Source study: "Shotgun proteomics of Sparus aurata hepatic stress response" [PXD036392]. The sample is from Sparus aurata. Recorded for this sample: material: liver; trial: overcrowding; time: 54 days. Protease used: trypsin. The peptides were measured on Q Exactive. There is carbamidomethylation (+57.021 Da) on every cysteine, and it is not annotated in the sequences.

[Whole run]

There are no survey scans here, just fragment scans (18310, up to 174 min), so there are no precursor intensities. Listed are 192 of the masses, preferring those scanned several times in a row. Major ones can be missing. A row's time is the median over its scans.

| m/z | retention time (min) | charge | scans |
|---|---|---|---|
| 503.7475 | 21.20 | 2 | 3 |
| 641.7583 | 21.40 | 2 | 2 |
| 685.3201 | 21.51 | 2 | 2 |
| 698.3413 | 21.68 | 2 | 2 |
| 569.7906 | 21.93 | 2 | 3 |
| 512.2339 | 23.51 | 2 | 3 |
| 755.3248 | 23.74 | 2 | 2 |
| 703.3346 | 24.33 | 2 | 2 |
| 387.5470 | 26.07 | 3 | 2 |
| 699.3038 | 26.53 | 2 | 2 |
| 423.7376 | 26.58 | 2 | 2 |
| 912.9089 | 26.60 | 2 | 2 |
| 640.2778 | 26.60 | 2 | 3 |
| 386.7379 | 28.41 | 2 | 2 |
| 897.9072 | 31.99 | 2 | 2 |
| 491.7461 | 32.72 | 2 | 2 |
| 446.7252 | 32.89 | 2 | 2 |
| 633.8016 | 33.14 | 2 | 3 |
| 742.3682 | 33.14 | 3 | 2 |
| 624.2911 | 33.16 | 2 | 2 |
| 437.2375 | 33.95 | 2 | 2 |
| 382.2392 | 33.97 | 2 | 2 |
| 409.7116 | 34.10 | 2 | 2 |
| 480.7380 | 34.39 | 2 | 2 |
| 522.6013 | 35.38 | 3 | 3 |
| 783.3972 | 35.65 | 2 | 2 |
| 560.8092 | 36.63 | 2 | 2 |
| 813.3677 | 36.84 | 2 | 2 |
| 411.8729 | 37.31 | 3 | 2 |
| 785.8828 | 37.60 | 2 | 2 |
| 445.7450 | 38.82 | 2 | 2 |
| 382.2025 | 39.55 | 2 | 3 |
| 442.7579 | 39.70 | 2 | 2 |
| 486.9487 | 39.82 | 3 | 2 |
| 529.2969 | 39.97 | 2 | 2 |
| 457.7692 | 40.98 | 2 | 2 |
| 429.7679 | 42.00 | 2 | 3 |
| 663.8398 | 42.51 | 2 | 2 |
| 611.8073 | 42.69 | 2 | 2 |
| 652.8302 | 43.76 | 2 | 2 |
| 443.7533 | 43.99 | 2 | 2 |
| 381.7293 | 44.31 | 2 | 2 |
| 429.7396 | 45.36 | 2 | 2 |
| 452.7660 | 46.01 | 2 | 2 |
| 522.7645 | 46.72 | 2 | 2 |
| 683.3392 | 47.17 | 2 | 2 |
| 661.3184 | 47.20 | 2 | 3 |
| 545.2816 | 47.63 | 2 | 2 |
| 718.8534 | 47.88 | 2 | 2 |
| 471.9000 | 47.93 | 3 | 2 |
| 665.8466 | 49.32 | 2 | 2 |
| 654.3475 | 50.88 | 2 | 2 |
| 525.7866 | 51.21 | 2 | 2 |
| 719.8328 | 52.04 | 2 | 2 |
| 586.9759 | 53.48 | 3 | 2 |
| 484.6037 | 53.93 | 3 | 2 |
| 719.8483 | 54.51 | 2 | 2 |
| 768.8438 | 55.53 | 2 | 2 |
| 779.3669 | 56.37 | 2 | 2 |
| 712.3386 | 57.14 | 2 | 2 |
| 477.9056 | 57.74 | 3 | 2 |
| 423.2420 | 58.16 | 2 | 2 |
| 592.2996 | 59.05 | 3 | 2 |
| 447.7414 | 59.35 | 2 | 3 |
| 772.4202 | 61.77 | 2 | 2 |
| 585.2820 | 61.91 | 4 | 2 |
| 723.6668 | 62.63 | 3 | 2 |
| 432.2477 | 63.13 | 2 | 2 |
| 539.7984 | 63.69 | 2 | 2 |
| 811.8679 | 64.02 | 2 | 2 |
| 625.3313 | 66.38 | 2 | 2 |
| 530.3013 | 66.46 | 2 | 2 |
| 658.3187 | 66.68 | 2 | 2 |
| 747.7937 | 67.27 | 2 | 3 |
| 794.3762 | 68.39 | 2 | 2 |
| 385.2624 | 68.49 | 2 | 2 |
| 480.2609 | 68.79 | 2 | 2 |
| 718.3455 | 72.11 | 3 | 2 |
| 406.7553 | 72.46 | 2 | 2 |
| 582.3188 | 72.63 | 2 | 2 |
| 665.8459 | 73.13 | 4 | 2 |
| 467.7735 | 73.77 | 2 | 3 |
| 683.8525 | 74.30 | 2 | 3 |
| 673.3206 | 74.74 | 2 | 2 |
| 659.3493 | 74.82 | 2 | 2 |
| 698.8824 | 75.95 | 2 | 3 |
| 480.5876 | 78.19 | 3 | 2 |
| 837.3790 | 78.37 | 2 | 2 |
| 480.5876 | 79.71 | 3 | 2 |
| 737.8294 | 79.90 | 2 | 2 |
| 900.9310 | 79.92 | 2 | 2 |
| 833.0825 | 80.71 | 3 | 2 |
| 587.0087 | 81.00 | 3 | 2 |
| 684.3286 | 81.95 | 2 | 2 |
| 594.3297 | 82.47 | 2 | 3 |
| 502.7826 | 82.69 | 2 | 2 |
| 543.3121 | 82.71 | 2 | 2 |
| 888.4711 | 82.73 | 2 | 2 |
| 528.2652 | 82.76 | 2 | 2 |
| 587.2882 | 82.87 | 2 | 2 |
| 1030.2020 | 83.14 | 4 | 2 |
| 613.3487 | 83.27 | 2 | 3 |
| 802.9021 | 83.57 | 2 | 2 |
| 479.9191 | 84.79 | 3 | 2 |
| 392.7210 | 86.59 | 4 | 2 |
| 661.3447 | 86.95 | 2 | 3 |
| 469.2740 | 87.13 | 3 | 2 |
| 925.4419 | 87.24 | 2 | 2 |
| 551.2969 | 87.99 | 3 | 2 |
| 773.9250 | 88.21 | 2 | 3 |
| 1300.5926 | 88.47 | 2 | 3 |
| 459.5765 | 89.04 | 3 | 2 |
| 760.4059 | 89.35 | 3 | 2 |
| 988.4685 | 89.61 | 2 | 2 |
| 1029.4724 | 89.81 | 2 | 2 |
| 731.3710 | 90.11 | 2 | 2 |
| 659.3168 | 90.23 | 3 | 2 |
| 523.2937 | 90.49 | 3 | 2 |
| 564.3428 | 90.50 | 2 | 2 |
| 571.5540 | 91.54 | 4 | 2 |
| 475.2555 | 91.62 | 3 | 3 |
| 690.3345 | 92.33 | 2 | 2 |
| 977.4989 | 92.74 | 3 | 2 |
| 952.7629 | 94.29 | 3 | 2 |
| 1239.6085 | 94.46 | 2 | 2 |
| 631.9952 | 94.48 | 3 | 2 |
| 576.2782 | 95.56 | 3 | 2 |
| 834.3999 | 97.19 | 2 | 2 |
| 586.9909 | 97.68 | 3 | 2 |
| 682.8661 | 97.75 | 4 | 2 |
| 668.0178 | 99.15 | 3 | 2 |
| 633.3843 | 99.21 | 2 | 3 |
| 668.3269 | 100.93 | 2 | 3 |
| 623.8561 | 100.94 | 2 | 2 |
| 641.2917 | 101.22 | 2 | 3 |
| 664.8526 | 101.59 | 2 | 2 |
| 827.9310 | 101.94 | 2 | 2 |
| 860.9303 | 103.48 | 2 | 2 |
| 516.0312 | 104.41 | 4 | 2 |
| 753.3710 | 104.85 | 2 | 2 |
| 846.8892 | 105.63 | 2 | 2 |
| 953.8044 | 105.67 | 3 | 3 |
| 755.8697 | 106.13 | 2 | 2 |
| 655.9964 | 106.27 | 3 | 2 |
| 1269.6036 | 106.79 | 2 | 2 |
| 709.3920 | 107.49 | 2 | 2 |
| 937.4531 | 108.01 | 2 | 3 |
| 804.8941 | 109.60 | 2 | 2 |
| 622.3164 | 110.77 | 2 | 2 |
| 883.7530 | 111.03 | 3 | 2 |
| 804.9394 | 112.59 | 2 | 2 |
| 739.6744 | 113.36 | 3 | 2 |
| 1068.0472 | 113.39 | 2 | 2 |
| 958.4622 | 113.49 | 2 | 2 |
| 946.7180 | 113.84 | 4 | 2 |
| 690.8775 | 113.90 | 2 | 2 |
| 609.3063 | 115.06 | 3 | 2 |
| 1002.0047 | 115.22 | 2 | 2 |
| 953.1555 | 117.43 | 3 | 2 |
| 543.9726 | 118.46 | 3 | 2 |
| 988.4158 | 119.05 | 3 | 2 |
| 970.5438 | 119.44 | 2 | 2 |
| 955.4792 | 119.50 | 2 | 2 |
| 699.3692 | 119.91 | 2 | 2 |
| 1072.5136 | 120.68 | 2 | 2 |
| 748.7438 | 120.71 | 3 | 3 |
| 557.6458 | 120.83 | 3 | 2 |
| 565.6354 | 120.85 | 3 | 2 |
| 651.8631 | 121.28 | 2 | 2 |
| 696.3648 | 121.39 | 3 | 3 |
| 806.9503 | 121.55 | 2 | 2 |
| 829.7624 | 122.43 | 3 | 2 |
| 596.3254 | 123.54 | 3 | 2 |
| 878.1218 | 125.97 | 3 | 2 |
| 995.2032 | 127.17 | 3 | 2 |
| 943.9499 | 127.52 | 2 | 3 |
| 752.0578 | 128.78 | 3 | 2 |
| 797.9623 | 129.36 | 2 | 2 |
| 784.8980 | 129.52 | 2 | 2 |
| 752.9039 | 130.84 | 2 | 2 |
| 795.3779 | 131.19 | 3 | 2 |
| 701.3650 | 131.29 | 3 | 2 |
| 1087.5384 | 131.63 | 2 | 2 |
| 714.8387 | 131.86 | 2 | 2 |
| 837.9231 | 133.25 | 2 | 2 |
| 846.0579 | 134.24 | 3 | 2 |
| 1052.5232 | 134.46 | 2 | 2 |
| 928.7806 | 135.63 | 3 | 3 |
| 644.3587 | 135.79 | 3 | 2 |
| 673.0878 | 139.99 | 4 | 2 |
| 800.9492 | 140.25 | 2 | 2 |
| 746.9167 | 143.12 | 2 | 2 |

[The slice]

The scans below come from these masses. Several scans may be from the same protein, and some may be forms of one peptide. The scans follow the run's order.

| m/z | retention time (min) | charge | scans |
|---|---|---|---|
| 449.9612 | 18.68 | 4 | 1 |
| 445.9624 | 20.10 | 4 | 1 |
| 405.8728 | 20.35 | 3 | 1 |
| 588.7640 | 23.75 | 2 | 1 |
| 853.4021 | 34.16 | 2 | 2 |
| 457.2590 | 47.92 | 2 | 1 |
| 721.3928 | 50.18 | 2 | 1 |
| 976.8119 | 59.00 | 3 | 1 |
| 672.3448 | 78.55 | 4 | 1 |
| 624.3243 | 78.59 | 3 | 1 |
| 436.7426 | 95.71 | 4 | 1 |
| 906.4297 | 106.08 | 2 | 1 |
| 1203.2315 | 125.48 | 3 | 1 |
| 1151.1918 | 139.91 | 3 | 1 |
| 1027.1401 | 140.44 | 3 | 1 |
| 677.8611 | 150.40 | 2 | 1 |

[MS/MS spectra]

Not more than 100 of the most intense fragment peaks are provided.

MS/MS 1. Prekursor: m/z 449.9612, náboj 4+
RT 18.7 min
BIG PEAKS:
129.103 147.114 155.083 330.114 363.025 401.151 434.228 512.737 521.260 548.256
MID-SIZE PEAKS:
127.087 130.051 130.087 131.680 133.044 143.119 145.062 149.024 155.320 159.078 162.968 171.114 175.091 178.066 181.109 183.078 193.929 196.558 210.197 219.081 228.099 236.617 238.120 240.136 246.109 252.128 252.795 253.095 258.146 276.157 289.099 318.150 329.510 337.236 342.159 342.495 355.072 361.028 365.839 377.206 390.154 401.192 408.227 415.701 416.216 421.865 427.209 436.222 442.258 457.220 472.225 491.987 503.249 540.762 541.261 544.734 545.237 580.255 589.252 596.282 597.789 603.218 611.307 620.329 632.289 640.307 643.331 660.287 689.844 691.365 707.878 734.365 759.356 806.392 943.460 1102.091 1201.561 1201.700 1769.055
Marked peaks:
ion	m/z
y1	147.114
y2	276.157
y3	377.206
y4	434.228
y5	521.260
y6	620.329
y7	691.365
y8	806.392
y9	943.460
y10^2	540.762
y12^2	640.307
y12^3	427.209
y13^2	689.844
y1-18	129.103
y1-17	130.087
y2-18	258.146
y4-18	416.216
y5-18	503.249
y5-18^2	252.128
y11-17^2	596.282
b2-18	183.078
b3-18	330.114
b4-18	401.151
b10-18^2	544.734
b11-18^2	580.255
int(AV-28)	143.119
int(SG)	145.062
int(GT)	159.078
int(AV)	171.114
int(AM[+15.9949])	219.081
int(SGT-18)	228.099
int(SGT)	246.109
int(HD)	253.095
int(M[+15.9949]AV)	318.150
int(HHD)	390.154
b10-18^2 isotope	545.237
Top hit: EAM[+15.9949]AVAQHHDAVSGTEK (very high, 99%)

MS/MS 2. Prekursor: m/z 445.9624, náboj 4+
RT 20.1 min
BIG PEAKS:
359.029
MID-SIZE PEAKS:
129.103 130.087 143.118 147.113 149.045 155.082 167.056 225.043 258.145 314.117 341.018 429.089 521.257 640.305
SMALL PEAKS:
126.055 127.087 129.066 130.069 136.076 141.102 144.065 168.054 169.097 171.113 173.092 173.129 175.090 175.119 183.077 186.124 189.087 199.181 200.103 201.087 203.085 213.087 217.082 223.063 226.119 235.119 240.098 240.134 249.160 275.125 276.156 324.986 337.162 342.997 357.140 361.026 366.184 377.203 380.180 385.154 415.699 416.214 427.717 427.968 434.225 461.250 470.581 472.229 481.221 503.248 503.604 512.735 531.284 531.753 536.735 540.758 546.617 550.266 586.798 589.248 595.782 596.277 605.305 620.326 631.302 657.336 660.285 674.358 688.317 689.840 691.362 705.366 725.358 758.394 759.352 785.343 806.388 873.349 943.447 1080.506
Against scan 1, this peptide measures about 16.00 Da lighter. Recurring here: that scan's y5, y6, y7, y8, y9, y10^2, y12^2 and y13^2.
Marked peaks:
ion	m/z
y1	147.113
y2	276.156
y3	377.203
y4	434.225
y5	521.257
y6	620.326
y7	691.362
y8	806.388
y9	943.447
y9^2	472.229
y10	1080.506
y10^2	540.758
y12^2	640.305
y13^2	689.840
y14^2	725.358
b2	201.087
y1-18	129.103
y1-17	130.087
y2-18	258.145
y2-17^2	130.069
y4-18	416.214
y5-18	503.248
y10-18^2	531.753
y11-18^2	595.782
y11-17^2	596.277
y12-18^2	631.302
b2-18	183.077
b3-18	314.117
b4-18	385.154
b10-18^2	536.735
a2	173.092
int(AQH)	337.162
Top hit: EAMAVAQHHDAVSGTEK (very high, 99%)

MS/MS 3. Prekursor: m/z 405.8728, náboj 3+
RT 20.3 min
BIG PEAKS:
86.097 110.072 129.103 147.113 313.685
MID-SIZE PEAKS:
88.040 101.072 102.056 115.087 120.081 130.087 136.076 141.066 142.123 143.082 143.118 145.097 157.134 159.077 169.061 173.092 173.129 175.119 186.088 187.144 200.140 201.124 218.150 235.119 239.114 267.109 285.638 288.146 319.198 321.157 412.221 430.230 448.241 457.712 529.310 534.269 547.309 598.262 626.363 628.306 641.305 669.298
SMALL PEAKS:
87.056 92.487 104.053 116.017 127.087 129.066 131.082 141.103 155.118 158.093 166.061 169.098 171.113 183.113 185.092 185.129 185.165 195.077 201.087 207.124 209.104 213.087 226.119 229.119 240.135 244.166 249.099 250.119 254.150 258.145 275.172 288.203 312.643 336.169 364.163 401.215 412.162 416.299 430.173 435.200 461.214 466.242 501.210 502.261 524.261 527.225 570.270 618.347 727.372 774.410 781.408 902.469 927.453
Marked peaks:
ion	m/z
y1	147.113
y2	218.150
y3	319.198
y4	448.241
y5	547.309
y6	618.347
y7	781.408
y9^2	524.261
b2	169.098
b4	435.200
b5	598.262
b6	669.298
y1-18	129.103
y1-17	130.087
y2-18	200.140
y2-17	201.124
y4-18	430.230
b3-18	288.146
a2	141.103
a5	570.270
a6	641.305
int(PHE)	364.163
int(HEY-18)	412.162
int(HEY)	430.173
int(HEYA)	501.210
int(PHEY)	527.225
imm E	102.056
imm H	110.072
imm Y	136.076
Top hit: APHEYAVETAK (very high, 99%)

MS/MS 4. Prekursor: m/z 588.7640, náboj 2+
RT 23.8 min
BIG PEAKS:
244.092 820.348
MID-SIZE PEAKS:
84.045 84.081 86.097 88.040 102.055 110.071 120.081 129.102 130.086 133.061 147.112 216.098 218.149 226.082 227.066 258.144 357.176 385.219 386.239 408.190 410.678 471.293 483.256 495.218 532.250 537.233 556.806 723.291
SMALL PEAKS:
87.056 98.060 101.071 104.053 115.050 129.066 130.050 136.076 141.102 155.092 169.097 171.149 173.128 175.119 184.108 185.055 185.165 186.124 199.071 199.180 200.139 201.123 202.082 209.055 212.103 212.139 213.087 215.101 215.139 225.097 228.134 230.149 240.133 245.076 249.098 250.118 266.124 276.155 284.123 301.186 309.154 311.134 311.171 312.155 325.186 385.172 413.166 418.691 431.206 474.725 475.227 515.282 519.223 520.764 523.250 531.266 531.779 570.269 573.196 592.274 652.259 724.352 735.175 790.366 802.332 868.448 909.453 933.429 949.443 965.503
Marked peaks:
ion	m/z
y1	147.112
y3	408.190
y4	537.233
y5	652.259
y6	723.291
y7	820.348
y7^2	410.678
y8	933.429
b2	244.092
b3	357.176
y1-18	129.102
y1-17	130.086
y2-18	230.149
y4-18	519.223
y7-18	802.332
b2-18	226.082
b2-17	227.066
a1	88.040
a2	216.098
int(PA-28)	141.102
int(PA)	169.097
int(DE)	245.076
int(PAD)	284.123
int(PADE)	413.166
int(PADEC)	573.196
imm E-18	84.045
imm K-17	84.081
imm L/I	86.097
imm Q	101.071
imm E	102.055
Top hit: DQLPADECTK (very high, 99%)

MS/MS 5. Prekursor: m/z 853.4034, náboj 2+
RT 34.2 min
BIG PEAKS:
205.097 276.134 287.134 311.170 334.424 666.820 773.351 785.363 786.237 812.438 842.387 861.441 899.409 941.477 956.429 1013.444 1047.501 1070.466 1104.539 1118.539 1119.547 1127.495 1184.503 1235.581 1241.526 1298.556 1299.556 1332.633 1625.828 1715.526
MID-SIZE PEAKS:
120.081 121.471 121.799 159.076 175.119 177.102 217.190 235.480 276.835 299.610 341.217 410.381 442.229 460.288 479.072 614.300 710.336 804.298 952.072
Marked peaks:
ion	m/z
y1	175.119
y4	460.288
y7	812.438
y8	941.477
y9	1104.539
y10	1235.581
y11	1332.633
y11^2	666.820
y12^2	710.336
b2	159.076
b3	287.134
Top hit: TGQSPMYENTHLATR (very high, 99%)

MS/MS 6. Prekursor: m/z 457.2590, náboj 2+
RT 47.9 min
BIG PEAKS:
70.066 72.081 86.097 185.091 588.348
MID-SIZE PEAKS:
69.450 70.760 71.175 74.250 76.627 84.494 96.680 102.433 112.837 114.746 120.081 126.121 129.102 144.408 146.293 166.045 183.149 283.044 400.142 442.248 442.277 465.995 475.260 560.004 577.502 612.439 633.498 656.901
Marked peaks:
ion	m/z
y4	475.260
y5	588.348
a2	185.091
imm P	70.066
imm V	72.081
imm L/I	86.097
Top hit: DPILSNVR (high, 90%)

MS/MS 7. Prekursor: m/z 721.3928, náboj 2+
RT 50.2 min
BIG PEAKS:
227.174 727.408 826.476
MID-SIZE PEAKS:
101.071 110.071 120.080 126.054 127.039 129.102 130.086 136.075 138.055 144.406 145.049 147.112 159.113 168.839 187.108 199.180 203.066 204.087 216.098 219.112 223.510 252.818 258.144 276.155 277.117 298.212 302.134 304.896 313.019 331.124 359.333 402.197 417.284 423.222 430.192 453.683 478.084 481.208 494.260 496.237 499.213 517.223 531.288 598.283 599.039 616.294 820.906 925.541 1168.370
Marked peaks:
ion	m/z
y5	531.288
y7	727.408
y8	826.476
y9	925.541
b2	187.108
b3	302.134
b5	517.223
b6	616.294
b5-18	499.213
b6-18	598.283
a2	159.113
int(DSQ)	331.124
int(VDSQ)	430.192
imm Q	101.071
Top hit: SVDSQVVPVSPATR (high, 85%)

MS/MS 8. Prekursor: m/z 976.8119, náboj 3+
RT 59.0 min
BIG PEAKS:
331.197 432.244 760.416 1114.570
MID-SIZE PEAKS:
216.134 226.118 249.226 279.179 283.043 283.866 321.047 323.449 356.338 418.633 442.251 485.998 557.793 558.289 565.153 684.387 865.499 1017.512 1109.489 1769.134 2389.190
Marked peaks:
ion	m/z
y3	331.197
y4	432.244
y8	760.416
y10	1017.512
y11	1114.570
y11^2	557.793
b9	865.499
y2-18	216.134
int(QP)	226.118
Top hit: ASKPPALSLSESQCETQPQESGAITPSK (low, 60%)

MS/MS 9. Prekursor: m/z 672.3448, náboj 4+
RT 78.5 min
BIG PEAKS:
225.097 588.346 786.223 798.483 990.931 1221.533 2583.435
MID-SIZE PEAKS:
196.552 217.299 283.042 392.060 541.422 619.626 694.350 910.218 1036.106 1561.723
Marked peaks:
ion	m/z
y5	588.346
y7	798.483
b2	225.097
Top hit: HSLPPVTTHNMLDDSKDPILSNVR (low, 60%)

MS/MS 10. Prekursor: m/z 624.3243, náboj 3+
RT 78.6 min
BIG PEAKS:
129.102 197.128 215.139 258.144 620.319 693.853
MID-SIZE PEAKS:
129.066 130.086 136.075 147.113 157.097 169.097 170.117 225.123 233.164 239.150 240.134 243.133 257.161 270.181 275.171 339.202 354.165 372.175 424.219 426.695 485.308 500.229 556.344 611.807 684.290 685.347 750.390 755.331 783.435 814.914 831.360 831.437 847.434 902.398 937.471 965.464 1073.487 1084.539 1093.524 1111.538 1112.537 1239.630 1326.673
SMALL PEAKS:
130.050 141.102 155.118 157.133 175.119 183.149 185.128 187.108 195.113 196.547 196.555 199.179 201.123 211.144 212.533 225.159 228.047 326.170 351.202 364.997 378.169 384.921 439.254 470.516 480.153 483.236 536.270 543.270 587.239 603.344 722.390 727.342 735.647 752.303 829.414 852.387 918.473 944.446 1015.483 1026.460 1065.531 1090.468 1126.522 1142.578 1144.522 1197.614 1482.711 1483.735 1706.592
Marked peaks:
ion	m/z
y1	147.113
y2	275.171
y4	485.308
y5	556.344
y9^2	536.270
y10	1142.578
y11	1239.630
y11^2	620.319
y12^2	693.853
y13^2	750.390
y14^2	814.914
b2	243.133
b3	372.175
y1-18	129.102
y1-17	130.086
y2-18	257.161
y2-17	258.144
y11-17^2	611.807
b2-18	225.123
b3-18	354.165
a2	215.139
int(PA-28)	141.102
int(PA)	169.097
int(PI-28)	183.149
int(PI)	211.144
int(PIQ)	339.202
int(PAERDD)	684.290
Top hit: EIEIFPAERDDAPIQK (very high, 99%)

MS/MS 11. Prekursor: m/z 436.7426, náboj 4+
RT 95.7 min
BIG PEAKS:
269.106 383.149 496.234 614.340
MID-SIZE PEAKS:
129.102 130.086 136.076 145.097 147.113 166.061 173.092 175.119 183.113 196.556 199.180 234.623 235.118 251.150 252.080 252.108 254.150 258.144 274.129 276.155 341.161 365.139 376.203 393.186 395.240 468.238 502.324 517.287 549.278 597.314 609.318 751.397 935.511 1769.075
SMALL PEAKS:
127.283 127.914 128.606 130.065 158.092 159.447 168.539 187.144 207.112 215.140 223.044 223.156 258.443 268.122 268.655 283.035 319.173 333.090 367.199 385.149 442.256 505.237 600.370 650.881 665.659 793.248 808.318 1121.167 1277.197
Marked peaks:
ion	m/z
y1	175.119
y4	517.287
y5	614.340
y6	751.397
y6^2	376.203
y8	935.511
b2	269.106
b3	383.149
b4	496.234
b5	609.318
y1-17	158.092
y3-18	442.256
y5-17	597.314
b3-18	365.139
a4	468.238
int(TA-28)	145.097
int(TA)	173.092
int(IH-28)	223.156
int(HP)	235.118
int(IH)	251.150
int(HN)	252.108
int(PGW)	341.161
Top hit: MHNILVTAIHPGWVR (very high, 99%)

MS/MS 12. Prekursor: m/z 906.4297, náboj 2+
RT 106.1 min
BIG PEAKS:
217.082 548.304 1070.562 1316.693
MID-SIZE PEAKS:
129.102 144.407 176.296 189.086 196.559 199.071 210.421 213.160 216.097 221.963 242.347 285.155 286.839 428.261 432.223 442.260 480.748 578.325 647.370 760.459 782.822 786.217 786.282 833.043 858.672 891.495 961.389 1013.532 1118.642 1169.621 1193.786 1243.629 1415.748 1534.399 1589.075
Marked peaks:
ion	m/z
y5	548.304
y6	647.370
y7	760.459
y8	891.495
b2	217.082
y1-18	129.102
b2-18	199.071
a2	189.086
Top hit: SEESQSSWMLVNSLSK (high, 90%)

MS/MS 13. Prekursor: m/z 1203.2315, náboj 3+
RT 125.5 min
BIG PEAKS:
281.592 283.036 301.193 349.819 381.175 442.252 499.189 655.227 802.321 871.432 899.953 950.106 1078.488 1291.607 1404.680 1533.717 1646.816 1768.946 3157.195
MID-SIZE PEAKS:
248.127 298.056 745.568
Marked peaks:
ion	m/z
y9	1078.488
y11	1291.607
y12	1404.680
y13	1533.717
y14	1646.816
b7	802.321
Top hit: EVQDSENTTSPLMTSGGQVIELNVTEQEDSELK (low, 60%)

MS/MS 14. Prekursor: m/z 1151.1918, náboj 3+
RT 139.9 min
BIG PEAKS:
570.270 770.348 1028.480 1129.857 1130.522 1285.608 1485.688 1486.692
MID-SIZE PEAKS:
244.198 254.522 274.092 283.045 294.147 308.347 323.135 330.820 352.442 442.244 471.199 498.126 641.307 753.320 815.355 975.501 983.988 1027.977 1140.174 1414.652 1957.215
Marked peaks: nothing assigned
Top hit: unidentified

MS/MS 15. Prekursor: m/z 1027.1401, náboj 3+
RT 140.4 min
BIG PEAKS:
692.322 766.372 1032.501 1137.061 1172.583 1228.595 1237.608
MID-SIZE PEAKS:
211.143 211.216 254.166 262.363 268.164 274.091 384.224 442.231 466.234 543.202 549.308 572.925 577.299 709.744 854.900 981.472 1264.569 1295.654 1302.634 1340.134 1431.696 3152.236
Marked peaks:
ion	m/z
y7	766.372
y11	1237.608
y13	1431.696
y18^2	981.472
y21^2	1137.061
y22^2	1172.583
y23-17^2	1228.595
b6-64	543.202
Top hit: TDM[+15.9949]GGEEAPLTTQDSVHGMLNLMSSLSNK (low, 60%)

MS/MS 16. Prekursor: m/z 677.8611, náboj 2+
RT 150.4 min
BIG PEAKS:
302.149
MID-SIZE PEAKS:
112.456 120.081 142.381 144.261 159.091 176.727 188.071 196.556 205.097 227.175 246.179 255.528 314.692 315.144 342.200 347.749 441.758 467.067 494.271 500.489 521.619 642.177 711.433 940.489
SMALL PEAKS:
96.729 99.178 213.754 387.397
Marked peaks:
ion	m/z
y1	205.097
y2	302.149
b2	227.175
b3	342.200
b8	940.489
int(WQ)	315.144
imm W	159.091
Top hit: LLDWQGNIIPW (very high, 99%)

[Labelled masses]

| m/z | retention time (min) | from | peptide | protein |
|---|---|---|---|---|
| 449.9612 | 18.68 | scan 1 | EAM[+15.9949]AVAQHHDAVSGTEK | MAN2B1 |
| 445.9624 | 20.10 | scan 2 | EAMAVAQHHDAVSGTEK | MAN2B1 |
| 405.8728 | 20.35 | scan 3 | APHEYAVETAK | ASMTL |
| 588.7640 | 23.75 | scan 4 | DQLPADECTK | HSPA9 |
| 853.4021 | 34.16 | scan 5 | TGQSPMYENTHLATR | ASMTL |
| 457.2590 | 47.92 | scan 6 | DPILSNVR | GYS2 |
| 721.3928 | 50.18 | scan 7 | SVDSQVVPVSPATR | MAN2B1 |
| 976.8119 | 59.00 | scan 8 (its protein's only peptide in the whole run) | ASKPPALSLSESQCETQPQESGAITPSK (uncertain) | Probable serine/threonine-protein kinase kinX (A0A671Y4C1), if the peptide is right (rests on one peptide) |
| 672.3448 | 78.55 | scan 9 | HSLPPVTTHNMLDDSKDPILSNVR (uncertain) | GYS2, if the peptide is right |
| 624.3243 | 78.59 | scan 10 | EIEIFPAERDDAPIQK | Inositol-1-monophosphatase (A0A671WEN1) |
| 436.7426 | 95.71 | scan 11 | MHNILVTAIHPGWVR | Zgc:158868 (A0A671Y4L5) |
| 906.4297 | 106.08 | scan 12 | SEESQSSWMLVNSLSK | ASMTL |
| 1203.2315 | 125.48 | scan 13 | EVQDSENTTSPLMTSGGQVIELNVTEQEDSELK (uncertain) | ASMTL, if the peptide is right |
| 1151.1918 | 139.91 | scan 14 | unlabelled | - |
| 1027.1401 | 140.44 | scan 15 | TDM[+15.9949]GGEEAPLTTQDSVHGMLNLMSSLSNK (uncertain) | Zgc:158868 (A0A671Y4L5), if the peptide is right |
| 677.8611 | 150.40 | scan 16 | LLDWQGNIIPW | Zgc:158868 (A0A671Y4L5) |

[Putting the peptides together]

- Scans 1, 2 and 7: 2 peptides of Alpha-mannosidase (MAN2B1, A0A671TUR6). These scans cover residues 422-438 and 528-541 of its 989 residues.
- Scans 3, 5 and 12: 3 peptides of Acetylserotonin O-methyltransferase-like (ASMTL, A0A671Y0B6). These scans cover residues 95-105, 341-356 and 467-481 of its 733 residues. Scan 13 may belong here too.
- Scans 11 and 16: 2 peptides of Zgc:158868 (zgc:158868, A0A671Y4L5). These scans cover residues 205-219 and 253-263 of its 263 residues. Scan 15 may belong here too.